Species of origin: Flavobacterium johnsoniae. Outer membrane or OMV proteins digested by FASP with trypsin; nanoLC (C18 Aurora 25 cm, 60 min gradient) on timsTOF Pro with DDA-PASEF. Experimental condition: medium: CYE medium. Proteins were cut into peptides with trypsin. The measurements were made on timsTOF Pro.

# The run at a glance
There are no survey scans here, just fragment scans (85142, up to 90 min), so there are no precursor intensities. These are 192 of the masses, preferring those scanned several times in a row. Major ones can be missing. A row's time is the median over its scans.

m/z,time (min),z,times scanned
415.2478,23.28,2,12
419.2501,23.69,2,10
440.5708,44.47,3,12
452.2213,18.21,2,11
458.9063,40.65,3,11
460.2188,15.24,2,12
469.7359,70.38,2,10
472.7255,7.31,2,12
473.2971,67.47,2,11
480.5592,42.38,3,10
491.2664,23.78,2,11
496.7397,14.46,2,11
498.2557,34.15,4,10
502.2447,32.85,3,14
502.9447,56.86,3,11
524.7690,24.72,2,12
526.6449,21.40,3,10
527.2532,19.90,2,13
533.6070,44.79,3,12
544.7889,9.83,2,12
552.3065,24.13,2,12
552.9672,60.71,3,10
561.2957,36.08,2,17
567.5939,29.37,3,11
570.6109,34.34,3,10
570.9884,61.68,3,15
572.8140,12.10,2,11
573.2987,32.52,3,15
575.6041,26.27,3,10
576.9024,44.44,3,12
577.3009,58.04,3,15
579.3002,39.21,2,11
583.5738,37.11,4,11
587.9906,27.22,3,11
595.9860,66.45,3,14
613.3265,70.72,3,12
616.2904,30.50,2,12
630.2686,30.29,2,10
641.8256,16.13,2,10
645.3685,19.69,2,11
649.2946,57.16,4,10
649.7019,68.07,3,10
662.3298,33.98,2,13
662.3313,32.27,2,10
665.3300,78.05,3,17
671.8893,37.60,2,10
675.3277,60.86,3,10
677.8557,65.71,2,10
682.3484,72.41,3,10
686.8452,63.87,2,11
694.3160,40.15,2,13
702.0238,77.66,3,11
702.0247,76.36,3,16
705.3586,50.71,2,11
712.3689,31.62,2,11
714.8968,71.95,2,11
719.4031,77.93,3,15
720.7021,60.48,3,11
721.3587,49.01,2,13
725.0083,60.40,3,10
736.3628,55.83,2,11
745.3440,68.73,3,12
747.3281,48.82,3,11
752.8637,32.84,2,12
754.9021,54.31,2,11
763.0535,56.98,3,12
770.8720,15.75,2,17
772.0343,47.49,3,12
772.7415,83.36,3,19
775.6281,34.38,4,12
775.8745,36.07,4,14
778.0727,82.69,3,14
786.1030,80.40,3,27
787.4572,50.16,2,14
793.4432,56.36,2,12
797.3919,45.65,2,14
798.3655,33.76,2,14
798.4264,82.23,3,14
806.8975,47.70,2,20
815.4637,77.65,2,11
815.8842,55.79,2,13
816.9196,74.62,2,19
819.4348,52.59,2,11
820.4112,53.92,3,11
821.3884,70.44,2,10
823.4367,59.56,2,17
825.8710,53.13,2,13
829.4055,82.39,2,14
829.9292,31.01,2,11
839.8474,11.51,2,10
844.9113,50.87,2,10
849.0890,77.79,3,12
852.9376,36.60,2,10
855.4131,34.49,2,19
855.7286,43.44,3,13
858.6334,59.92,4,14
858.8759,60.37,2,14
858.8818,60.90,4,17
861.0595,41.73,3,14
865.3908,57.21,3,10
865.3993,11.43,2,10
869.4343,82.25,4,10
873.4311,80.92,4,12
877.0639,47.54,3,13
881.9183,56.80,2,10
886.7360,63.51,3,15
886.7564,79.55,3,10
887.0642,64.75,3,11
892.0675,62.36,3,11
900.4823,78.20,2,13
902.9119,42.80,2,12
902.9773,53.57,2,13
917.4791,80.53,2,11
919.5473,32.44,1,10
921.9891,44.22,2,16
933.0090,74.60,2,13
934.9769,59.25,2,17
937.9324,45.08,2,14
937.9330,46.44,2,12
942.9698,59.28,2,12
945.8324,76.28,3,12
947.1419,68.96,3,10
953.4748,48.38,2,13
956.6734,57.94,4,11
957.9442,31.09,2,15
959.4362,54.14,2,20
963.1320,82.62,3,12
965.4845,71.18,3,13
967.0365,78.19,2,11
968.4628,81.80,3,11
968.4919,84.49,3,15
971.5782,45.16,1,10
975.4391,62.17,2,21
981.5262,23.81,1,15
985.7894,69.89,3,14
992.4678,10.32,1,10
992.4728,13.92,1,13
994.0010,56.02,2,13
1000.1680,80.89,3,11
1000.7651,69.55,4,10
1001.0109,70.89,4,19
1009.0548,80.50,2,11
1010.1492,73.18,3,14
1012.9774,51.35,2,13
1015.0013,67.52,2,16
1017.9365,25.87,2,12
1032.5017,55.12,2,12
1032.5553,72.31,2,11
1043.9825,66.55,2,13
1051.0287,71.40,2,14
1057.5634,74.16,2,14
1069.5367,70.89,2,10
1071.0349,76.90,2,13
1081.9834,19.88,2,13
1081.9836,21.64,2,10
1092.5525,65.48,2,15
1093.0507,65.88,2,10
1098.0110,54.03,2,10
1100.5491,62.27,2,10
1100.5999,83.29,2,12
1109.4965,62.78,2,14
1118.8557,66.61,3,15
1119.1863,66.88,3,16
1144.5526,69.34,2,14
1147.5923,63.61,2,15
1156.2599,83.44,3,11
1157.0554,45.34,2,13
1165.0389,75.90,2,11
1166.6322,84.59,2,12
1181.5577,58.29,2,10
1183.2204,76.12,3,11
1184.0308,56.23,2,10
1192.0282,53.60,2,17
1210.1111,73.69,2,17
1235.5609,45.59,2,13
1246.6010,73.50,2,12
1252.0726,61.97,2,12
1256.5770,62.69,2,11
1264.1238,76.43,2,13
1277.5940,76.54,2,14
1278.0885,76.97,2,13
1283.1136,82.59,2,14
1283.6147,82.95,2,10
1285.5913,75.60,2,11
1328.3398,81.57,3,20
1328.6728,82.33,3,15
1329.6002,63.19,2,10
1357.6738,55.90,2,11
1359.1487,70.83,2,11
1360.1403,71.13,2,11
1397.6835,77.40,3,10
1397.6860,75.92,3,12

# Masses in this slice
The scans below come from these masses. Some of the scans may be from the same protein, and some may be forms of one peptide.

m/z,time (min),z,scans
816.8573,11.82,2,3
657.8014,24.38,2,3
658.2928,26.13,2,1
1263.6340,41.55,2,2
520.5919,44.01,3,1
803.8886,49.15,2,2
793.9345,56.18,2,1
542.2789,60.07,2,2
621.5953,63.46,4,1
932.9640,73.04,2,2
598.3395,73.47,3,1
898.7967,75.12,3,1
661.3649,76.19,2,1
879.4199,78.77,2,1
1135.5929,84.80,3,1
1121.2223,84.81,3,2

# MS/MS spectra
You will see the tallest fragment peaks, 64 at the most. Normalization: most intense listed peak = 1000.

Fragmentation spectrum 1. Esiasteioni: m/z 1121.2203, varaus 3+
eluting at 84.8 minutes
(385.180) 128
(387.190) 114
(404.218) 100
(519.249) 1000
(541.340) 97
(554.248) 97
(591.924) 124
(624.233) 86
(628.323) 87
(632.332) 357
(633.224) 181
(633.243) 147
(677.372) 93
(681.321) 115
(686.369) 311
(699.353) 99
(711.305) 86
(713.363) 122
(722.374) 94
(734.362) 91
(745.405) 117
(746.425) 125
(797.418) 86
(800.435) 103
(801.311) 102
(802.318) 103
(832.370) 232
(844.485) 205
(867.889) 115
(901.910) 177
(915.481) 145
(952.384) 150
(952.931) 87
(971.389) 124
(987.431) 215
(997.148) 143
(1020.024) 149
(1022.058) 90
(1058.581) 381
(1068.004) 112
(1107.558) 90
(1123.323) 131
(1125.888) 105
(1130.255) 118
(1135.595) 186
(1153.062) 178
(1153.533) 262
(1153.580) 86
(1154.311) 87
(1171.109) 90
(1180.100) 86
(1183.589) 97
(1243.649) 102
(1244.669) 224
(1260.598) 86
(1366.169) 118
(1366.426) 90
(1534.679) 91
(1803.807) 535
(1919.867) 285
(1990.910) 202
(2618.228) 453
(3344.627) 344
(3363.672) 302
What each peak is:
| m/z | ion |
|---|---|
| 385.18 | internal-AQNA |
| 387.19 | y4-NH3+ |
| 404.22 | y4+ |
| 519.25 | y5+ |
| 632.33 | y6+ |
| 633.22 | b6+ |
| 686.37 | y13++ |
| 713.36 | y14-NH3++ |
| 745.41 | y7+ |
| 801.31 | b8+ |
| 802.32 | b8+ isotope |
| 844.49 | y8+ |
| 987.43 | b10+ |
| 1058.58 | y10+ |
| 1243.65 | y12+ |
| 1534.68 | b15+ |
| 1803.81 | b18-NH3+ |
| 1919.87 | b19+ |
| 1990.91 | b20+ |
Peptide matches:
  QNMGSDPASVAFDTLQSAVAQNADVVIIDTAGR (prob. 90%)
Protein: Signal recognition particle receptor FtsY (ftsY, A0A1M6WQJ9)

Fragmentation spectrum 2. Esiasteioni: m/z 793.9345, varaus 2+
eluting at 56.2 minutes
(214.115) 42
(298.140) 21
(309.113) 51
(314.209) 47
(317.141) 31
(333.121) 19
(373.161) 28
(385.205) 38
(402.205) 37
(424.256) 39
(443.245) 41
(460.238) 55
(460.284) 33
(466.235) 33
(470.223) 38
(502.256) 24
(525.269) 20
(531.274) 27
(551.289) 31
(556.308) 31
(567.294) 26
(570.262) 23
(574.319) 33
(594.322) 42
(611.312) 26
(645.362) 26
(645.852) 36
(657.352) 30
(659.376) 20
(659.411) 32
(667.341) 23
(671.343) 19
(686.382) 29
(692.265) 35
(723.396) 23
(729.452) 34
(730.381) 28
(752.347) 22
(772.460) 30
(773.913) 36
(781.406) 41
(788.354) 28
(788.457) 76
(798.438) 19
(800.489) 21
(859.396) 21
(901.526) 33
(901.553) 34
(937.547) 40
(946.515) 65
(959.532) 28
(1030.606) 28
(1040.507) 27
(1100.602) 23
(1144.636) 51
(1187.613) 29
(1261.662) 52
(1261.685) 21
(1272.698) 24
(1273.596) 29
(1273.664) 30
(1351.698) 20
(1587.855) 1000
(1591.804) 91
What each peak is:
| m/z | ion |
|---|---|
| 314.21 | b3+ |
| 443.25 | b4+ |
| 611.31 | b6-H2O+ |
| 659.41 | y7+ |
| 781.41 | b8-H2O+ |
| 788.46 | y8+ |
| 901.53 | y9+ |
| 1144.64 | y12+ |
| 1273.66 | y13+ |
| 1351.70 | b14-H2O+ |
Peptide matches:
  TIVEN(+0.98)AGLEGSVVVAK (prob. 40%)
  none of these (prob. 60%)
Protein: Chaperonin GroEL (groEL, A5FIV1), if the peptide is right

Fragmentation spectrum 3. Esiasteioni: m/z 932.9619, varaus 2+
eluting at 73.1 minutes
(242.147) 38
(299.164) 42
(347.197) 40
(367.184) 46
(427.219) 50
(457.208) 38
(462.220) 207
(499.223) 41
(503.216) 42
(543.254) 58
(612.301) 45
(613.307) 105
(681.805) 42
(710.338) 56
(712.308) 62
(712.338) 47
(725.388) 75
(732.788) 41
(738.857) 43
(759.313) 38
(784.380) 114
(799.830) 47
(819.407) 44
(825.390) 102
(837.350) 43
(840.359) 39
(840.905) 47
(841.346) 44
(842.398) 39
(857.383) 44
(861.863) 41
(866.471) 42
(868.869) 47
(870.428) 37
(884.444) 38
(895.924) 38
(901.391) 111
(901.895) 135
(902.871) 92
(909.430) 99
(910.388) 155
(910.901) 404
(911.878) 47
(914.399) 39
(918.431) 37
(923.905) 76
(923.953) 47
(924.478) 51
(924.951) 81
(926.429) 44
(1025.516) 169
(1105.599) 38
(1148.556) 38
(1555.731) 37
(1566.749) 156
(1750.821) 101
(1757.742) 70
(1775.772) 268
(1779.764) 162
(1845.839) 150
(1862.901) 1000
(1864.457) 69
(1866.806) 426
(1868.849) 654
What each peak is:
| m/z | ion |
|---|---|
| 612.30 | b6+ |
| 712.31 | y6+ |
| 725.39 | b7+ |
| 825.39 | y7+ |
| 840.91 | y15++ |
| 909.43 | b9-H2O+ |
| 923.95 | parent-H2O++ |
| 1025.52 | y9+ |
| 1555.73 | b15+ |
| 1566.75 | y14+ |
Peptide matches:
  IANPSEIDSLLSDEAYK (prob. 90%)
Protein: Glycine cleavage system H protein (gcvH, A0A1M6RDP9)

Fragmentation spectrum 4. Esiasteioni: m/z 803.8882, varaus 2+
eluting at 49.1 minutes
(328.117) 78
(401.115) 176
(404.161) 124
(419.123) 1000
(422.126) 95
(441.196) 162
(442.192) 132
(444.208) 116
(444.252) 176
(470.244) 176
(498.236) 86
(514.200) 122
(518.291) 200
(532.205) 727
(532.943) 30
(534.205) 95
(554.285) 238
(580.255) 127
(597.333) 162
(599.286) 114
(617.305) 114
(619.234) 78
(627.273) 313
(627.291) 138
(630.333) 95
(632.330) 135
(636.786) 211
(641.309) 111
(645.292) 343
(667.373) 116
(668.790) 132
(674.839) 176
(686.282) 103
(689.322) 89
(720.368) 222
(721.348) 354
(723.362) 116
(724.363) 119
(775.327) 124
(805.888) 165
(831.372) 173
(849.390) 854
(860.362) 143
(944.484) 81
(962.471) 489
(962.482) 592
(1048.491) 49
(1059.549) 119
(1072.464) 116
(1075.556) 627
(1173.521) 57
What each peak is:
| m/z | ion |
|---|---|
| 401.12 | b3-H2O+ |
| 419.12 | b3+ |
| 514.20 | b4-H2O+ |
| 518.29 | y5+ |
| 532.21 | b4+ |
| 627.27 | b5-H2O+ |
| 645.29 | b5+ |
| 674.84 | y12++ |
| 831.37 | y8-H2O+ |
| 849.39 | y8+ |
| 962.48 | y9+ |
| 1075.56 | y10+ |
Peptide matches:
  EEC(+57.02)IIIEDSTNGVK (prob. 90%)
Protein: Haloacid dehalogenase superfamily, subfamily IA, variant 3 with third motif having DD or ED/haloacid dehalogenase superfamily, subfamily IA, variant 1 with third motif having Dx(3-4)D or Dx(3-4)E (SAMN05444388_11578, A0A1M5V132)

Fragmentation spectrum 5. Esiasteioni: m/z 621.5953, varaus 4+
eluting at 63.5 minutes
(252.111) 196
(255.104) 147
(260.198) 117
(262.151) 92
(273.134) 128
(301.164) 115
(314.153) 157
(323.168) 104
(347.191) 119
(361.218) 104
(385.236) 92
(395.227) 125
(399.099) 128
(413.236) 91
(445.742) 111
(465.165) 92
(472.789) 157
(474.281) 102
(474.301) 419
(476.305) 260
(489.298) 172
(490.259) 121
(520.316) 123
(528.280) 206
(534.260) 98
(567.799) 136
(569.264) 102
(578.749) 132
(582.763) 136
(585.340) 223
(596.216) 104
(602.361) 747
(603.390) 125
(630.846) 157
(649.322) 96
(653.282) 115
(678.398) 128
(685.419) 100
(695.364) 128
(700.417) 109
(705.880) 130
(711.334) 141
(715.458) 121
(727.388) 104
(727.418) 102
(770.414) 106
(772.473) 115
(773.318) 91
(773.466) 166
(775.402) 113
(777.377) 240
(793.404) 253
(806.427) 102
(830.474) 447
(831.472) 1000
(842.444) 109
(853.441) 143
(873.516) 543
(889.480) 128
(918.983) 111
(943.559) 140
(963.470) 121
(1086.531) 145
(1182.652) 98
What each peak is:
| m/z | ion |
|---|---|
| 262.15 | y2+ |
| 361.22 | y3+ |
| 413.24 | internal-LADL |
| 472.79 | y9++ |
| 474.30 | y4+ |
| 585.34 | y5-NH3+ |
| 602.36 | y5+ |
| 705.88 | b14++ |
| 715.46 | y6+ |
| 770.41 | b15++ |
| 772.47 | y7+ |
| 873.52 | y8+ |
Peptide matches:
  AKLALADLKADNADEATGIQIVSR (prob. 90%)
Protein: Chaperonin GroEL (groEL, A5FIV1)

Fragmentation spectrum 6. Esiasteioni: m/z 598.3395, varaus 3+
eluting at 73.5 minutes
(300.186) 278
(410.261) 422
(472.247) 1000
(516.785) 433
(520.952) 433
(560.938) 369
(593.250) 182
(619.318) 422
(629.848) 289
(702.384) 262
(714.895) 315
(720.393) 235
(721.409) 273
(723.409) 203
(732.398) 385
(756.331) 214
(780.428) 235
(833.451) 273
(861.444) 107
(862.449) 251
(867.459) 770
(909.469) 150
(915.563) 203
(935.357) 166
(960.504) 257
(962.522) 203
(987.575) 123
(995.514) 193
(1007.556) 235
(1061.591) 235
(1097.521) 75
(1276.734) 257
What each peak is:
| m/z | ion |
|---|---|
| 472.25 | b4+ |
| 619.32 | b5+ |
| 702.38 | y6-H2O+ |
| 720.39 | y6+ |
| 732.40 | b6+ |
| 861.44 | b7+ |
| 960.50 | b8+ |
| 1061.59 | y9+ |
Peptide matches:
  RISDFIEVLSNKPFK (prob. 90%)
Protein: ATP-binding protein (Fjoh_3012, A5FFI7)

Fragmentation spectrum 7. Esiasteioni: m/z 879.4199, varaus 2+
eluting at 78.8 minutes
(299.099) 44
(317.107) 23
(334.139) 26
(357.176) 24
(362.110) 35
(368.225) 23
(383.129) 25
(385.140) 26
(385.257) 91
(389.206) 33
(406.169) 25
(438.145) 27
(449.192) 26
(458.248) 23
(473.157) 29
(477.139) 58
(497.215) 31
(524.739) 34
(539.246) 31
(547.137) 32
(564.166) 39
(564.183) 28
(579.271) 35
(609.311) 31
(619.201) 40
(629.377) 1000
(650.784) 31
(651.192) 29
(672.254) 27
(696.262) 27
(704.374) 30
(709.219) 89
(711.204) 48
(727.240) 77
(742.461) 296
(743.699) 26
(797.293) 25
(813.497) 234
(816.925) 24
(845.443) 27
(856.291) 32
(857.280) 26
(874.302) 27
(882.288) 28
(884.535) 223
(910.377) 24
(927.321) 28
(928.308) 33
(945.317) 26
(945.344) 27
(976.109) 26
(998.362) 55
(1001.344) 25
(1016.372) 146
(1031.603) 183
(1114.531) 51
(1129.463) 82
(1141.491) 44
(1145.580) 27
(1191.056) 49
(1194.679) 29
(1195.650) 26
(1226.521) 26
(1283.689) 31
What each peak is:
| m/z | ion |
|---|---|
| 299.10 | b3-H2O+ |
| 317.11 | b3+ |
| 362.11 | internal-NC(+57.02)S |
| 368.23 | y3-NH3+ |
| 385.26 | y3+ |
| 477.14 | b4+ |
| 547.14 | b5-NH3+ |
| 564.17 | b5+ |
| 629.38 | y5+ |
| 709.22 | b6-H2O+ |
| 727.24 | b6+ |
| 742.46 | y6+ |
| 813.50 | y7+ |
| 856.29 | b7-H2O+ |
| 857.28 | b7-NH3+ |
| 874.30 | b7+ |
| 884.54 | y8+ |
| 927.32 | b8-H2O+ |
| 928.31 | b8-NH3+ |
| 945.34 | b8+ |
| 998.36 | b9-H2O+ |
| 1016.37 | b9+ |
| 1031.60 | y9+ |
| 1129.46 | b10+ |
| 1194.68 | y10+ |
| 1226.52 | b11+ |
Peptide matches:
  SDNC(+57.02)SYFAAIPFPIR (prob. 99%)
Protein: Outer membrane protein beta-barrel domain-containing protein (Fjoh_3381, A5FEI0)

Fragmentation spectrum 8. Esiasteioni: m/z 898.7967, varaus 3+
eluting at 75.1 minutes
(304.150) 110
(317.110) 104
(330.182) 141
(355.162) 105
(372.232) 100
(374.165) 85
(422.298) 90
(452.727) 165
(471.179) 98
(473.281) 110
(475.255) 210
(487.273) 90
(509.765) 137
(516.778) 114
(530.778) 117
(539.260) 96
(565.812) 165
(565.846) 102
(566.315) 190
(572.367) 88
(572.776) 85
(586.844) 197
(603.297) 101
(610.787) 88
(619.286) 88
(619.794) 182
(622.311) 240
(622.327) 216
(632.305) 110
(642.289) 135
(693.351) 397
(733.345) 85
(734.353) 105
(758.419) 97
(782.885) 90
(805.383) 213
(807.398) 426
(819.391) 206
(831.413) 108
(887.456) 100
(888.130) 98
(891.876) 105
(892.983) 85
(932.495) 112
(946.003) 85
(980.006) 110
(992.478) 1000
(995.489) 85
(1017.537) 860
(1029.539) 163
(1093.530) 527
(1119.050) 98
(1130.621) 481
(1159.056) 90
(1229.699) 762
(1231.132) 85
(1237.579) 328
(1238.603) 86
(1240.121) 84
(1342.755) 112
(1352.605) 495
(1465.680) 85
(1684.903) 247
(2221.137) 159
What each peak is:
| m/z | ion |
|---|---|
| 355.16 | internal-ADAP |
| 374.17 | internal-STGQ |
| 452.73 | b9++ |
| 475.26 | y4+ |
| 565.81 | b11++ |
| 566.32 | b11++ isotope |
| 610.79 | y12-NH3++ |
| 619.29 | y12++ |
| 622.33 | y5+ |
| 693.35 | y6+ |
| 733.35 | y14++ |
| 782.89 | y15++ |
| 805.38 | b8+ |
| 807.40 | y7+ |
| 887.46 | y17-NH3++ |
| 992.48 | y9+ |
| 1017.54 | b10+ |
| 1093.53 | y10+ |
| 1130.62 | b11+ |
| 1229.70 | b12+ |
| 1237.58 | y12+ |
| 1240.12 | y24-NH3++ |
| 1342.76 | b13+ |
| 1352.61 | y13+ |
| 1465.68 | y14+ |
| 1684.90 | b17-H2O+ |
| 2221.14 | y21-H2O+ |
Peptide matches:
  VVADAPHDVLLVLDGSTGQNAFEQAK (prob. 99%)
Protein: Signal recognition particle receptor FtsY (ftsY, A0A1M6WQJ9)

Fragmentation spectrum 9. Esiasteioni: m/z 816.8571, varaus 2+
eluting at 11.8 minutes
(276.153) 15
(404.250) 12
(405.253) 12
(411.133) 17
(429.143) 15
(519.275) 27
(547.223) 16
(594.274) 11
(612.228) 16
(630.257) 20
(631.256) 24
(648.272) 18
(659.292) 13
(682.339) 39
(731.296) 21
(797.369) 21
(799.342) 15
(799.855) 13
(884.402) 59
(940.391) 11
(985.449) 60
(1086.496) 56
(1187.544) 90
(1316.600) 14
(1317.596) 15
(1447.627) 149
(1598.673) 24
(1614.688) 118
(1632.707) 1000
What each peak is:
| m/z | ion |
|---|---|
| 276.15 | y2+ |
| 404.25 | y3+ |
| 429.14 | b4-NH3+ |
| 519.28 | y4+ |
| 547.22 | b5+ |
| 594.27 | y10++ |
| 630.26 | b6-H2O+ |
| 648.27 | b6+ |
| 682.34 | y5+ |
| 731.30 | b7-H2O+ |
| 797.37 | y6+ |
| 884.40 | y7+ |
| 985.45 | y8+ |
| 1086.50 | y9+ |
| 1187.54 | y10+ |
| 1316.60 | y11+ |
| 1317.60 | y11+ isotope |
| 1447.63 | y12+ |
| 1632.71 | parent+ |
Peptide matches:
  GQMETTTSDYDKEK (prob. 99%)
Protein: Chaperonin GroEL (groEL, A5FIV1)

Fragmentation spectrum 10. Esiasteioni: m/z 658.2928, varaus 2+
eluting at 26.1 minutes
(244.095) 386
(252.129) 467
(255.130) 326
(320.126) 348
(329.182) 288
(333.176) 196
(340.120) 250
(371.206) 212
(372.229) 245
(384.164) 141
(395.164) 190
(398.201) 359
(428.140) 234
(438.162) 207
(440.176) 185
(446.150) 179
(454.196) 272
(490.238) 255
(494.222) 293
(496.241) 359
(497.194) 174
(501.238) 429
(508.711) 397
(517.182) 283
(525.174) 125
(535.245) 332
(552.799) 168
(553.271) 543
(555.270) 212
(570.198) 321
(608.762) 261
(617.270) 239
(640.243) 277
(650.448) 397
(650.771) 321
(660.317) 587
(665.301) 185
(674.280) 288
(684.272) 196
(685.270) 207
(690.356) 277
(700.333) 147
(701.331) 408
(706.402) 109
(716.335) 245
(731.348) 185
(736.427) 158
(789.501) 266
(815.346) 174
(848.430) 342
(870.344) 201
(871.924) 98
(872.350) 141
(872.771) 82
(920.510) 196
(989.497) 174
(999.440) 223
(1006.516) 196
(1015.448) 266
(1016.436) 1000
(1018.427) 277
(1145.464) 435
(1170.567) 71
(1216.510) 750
What each peak is:
| m/z | ion |
|---|---|
| 320.13 | internal-GDF |
| 333.18 | y3+ |
| 496.24 | y4+ |
| 501.24 | b6+ |
| 508.71 | y10++ |
| 553.27 | y5+ |
| 608.76 | y12++ |
| 700.33 | y6+ |
| 815.35 | y7+ |
| 1016.44 | y10+ |
| 1145.46 | y11+ |
| 1216.51 | y12+ |
Peptide matches:
  VAEGSGDFGYN(+0.98)AK (prob. 90%)
Protein: Chaperonin GroEL (groEL, A5FIV1)

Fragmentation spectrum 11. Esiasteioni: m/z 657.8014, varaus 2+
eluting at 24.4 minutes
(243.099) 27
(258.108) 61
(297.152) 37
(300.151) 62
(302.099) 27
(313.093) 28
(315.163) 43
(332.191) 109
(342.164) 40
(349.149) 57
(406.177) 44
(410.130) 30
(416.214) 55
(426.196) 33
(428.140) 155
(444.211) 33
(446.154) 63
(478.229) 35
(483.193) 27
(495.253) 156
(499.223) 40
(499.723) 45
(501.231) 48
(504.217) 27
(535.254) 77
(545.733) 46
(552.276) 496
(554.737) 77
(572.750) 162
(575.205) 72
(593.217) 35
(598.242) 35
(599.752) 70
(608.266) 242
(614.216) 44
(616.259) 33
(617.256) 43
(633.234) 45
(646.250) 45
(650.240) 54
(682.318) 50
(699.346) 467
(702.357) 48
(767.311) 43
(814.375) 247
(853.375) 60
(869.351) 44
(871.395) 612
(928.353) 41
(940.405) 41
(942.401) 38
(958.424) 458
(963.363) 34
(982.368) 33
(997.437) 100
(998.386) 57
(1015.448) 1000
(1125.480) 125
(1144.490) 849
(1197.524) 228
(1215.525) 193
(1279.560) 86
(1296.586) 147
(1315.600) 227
Against scan 10, this peptide measures about 0.98 Da lighter. Shared peaks include that scan's b6+. Shifted by that mass: that scan's y3+ to 332.19, y4+ to 495.25, y5+ to 552.28, y6+ to 699.35, y7+ to 814.38.
What each peak is:
| m/z | ion |
|---|---|
| 258.11 | internal-AEG |
| 300.15 | b3+ |
| 315.16 | y3-NH3+ |
| 332.19 | y3+ |
| 349.15 | internal-YNA |
| 416.21 | a5+ |
| 426.20 | b5-H2O+ |
| 444.21 | b5+ |
| 478.23 | y4-NH3+ |
| 495.25 | y4+ |
| 499.22 | y10-H2O++ |
| 499.72 | y10-H2O++ isotope |
| 501.23 | b6+ |
| 535.25 | y5-NH3+ |
| 552.28 | y5+ |
| 572.75 | y11++ |
| 598.24 | b7-H2O+ |
| 599.75 | y12-NH3++ |
| 608.27 | y12++ |
| 616.26 | b7+ |
| 682.32 | y6-NH3+ |
| 699.35 | y6+ |
| 814.38 | y7+ |
| 853.38 | y8-H2O+ |
| 871.40 | y8+ |
| 940.41 | y9-H2O+ |
| 958.42 | y9+ |
| 997.44 | y10-H2O+ |
| 1015.45 | y10+ |
| 1144.49 | y11+ |
| 1197.52 | y12-H2O+ |
| 1215.53 | y12+ |
Peptide matches:
  VAEGSGDFGYNAK (prob. 99%)
Protein: Chaperonin GroEL (groEL, A5FIV1)

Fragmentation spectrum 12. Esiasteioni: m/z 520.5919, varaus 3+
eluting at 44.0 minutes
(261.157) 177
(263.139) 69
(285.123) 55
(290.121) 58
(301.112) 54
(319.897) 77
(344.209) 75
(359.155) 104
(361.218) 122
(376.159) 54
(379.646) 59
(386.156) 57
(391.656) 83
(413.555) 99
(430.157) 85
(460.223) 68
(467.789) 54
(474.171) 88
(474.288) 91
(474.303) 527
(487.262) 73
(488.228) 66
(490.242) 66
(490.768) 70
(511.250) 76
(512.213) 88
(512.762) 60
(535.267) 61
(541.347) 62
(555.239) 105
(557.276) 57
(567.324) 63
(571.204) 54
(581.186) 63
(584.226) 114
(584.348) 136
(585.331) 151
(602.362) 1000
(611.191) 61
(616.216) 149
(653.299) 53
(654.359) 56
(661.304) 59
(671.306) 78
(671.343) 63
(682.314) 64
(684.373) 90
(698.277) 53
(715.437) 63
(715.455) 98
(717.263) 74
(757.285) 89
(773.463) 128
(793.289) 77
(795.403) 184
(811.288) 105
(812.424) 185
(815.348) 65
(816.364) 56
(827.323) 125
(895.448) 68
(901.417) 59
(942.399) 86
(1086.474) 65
Against scan 5, the neutral mass is about 923.60 Da lighter. The peaks in common include that scan's y3+, y4+ and y5+.
What each peak is:
| m/z | ion |
|---|---|
| 301.11 | b3+ |
| 359.16 | internal-EATG |
| 361.22 | y3+ |
| 430.16 | internal-NADE |
| 474.30 | y4+ |
| 584.35 | y5-H2O+ |
| 585.33 | y5-NH3+ |
| 602.36 | y5+ |
| 616.22 | b6+ |
| 715.44 | y6+ |
| 827.32 | b9-H2O+ |
| 1086.47 | b11+ |
Peptide matches:
  ADNADEATGIQIVSR (prob. 90%)
Protein: Chaperonin GroEL (groEL, A5FIV1)

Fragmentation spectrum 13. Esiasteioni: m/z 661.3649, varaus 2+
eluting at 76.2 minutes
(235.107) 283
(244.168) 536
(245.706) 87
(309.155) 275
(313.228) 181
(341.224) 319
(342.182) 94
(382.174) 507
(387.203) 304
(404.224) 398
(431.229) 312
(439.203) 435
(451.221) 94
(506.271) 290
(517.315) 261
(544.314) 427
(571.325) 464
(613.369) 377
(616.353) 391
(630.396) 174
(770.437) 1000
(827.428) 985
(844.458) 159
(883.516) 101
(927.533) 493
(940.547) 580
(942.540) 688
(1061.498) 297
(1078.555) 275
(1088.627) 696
What each peak is:
| m/z | ion |
|---|---|
| 235.11 | b2+ |
| 244.17 | y2+ |
| 382.17 | b3+ |
| 439.20 | b4+ |
| 544.31 | y10++ |
| 770.44 | y7+ |
| 883.52 | y8+ |
| 940.55 | y9+ |
| 1078.56 | b10+ |
Peptide matches:
  AYFGLNLLADPK (prob. 90%)
Protein: ATP-binding protein (Fjoh_3012, A5FFI7)

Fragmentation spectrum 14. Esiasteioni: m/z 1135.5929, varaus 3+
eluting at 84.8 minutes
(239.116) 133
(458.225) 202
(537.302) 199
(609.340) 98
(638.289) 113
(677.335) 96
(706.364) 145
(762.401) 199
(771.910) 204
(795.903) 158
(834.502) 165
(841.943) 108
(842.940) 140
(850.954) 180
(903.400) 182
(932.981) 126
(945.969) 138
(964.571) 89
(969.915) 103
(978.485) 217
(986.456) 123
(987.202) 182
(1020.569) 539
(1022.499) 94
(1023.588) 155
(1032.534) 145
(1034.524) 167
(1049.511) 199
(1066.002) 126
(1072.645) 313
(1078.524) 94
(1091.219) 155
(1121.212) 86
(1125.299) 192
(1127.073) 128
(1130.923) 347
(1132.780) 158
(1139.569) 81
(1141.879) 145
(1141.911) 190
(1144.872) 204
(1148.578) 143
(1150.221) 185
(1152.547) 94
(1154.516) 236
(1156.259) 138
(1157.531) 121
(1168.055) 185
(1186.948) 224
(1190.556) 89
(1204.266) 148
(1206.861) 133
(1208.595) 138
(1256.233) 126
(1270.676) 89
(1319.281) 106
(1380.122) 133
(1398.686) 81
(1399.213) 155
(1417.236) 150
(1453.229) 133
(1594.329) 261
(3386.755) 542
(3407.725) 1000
What each peak is:
| m/z | ion |
|---|---|
| 458.23 | b5+ |
| 537.30 | y5+ |
| 706.36 | b14-NH3++ |
| 762.40 | b15-H2O++ |
| 834.50 | y8+ |
| 841.94 | b17-NH3++ |
| 1020.57 | y10+ |
| 1022.50 | b20++ |
| 1032.53 | y20++ |
| 1078.52 | b21-NH3++ |
| 1139.57 | b11-H2O+ |
| 1270.68 | b12+ |
| 1399.21 | b27++ |
| 1594.33 | b31++ |
Peptide matches:
  VVGSDSDKIQQIASISAN(+0.98)NDEVIGELIATAFAK (prob. 35%)
  VVGSDSDKIQQIASISANN(+0.98)DEVIGELIATAFAK (prob. 25%)
  VVGSDSDKIQQIASISANNDEVIGELIATAFAK picked at isotope +1 (prob. 15%)
  none of these (prob. 25%)
Protein: Chaperonin GroEL (groEL, A5FIV1), if the peptide is right

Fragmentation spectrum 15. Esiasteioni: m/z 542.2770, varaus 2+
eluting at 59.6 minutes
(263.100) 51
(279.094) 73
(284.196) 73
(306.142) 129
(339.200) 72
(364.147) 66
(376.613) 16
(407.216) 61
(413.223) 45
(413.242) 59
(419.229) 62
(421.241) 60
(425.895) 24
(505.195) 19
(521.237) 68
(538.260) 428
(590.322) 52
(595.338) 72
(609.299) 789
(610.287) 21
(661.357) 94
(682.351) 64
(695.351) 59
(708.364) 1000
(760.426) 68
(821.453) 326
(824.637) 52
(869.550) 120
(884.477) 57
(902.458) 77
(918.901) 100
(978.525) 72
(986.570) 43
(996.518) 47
What each peak is:
| m/z | ion |
|---|---|
| 263.10 | b2+ |
| 284.20 | internal-LVA |
| 306.14 | internal-AYA |
| 364.15 | internal-YAE |
| 521.24 | y4-NH3+ |
| 538.26 | y4+ |
| 609.30 | y5+ |
| 708.36 | y6+ |
| 821.45 | y7+ |
Peptide matches:
  DFLVAYAER (prob. 99%)
Protein: ATP-binding protein (Fjoh_3012, A5FFI7)

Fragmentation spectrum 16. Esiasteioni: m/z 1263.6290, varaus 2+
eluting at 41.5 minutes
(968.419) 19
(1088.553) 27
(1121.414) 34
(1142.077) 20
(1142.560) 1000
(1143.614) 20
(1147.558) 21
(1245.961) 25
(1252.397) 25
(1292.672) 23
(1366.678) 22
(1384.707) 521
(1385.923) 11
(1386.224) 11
What each peak is: nothing assigned
Peptide matches: unknown

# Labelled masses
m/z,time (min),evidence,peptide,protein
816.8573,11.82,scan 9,GQMETTTSDYDKEK,groEL
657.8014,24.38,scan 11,VAEGSGDFGYNAK,groEL
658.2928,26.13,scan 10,VAEGSGDFGYN(+0.98)AK,groEL
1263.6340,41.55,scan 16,unassigned,-
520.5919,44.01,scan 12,ADNADEATGIQIVSR,groEL
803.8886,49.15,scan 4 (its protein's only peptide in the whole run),EEC(+57.02)IIIEDSTNGVK,"Haloacid dehalogenase superfamily, subfamily IA, variant 3 with third motif having DD or ED/haloacid dehalogenase superfamily, subfamily IA, variant 1 with third motif having Dx(3-4)D or Dx(3-4)E (A0A1M5V132) (rests on one peptide)"
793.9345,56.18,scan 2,TIVEN(+0.98)AGLEGSVVVAK (only a guess),"groEL, if the peptide is right"
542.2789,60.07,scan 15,DFLVAYAER,ATP-binding protein (A5FFI7)
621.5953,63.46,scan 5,AKLALADLKADNADEATGIQIVSR,groEL
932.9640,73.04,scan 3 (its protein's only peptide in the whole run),IANPSEIDSLLSDEAYK,gcvH (rests on one peptide)
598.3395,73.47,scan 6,RISDFIEVLSNKPFK,ATP-binding protein (A5FFI7)
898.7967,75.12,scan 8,VVADAPHDVLLVLDGSTGQNAFEQAK,ftsY
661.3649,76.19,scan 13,AYFGLNLLADPK,ATP-binding protein (A5FFI7)
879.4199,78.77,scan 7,SDNC(+57.02)SYFAAIPFPIR,Outer membrane protein beta-barrel domain-containing protein (A5FEI0)
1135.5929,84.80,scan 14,VVGSDSDKIQQIASISAN(+0.98)NDEVIGELIATAFAK (only a guess),"groEL, if the peptide is right"
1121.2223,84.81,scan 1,QNMGSDPASVAFDTLQSAVAQNADVVIIDTAGR,ftsY

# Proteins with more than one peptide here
- Scans 1 and 8: 2 peptides of Signal recognition particle receptor FtsY (ftsY, A0A1M6WQJ9). These scans cover residues 177-209 and 230-255 of its 317 residues.
- Scans 5, 9, 10, 11 and 12: 4 peptides of Chaperonin GroEL (groEL, A5FIV1). These scans cover residues 351-364, 422-445 and 469-481 of its 543 residues. Scans 2 and 14 may belong here too.
- Scans 6, 13 and 15: 3 peptides of ATP-binding protein (Fjoh_3012, A5FFI7). These scans cover residues 71-82, 385-393 and 717-731 of its 1071 residues.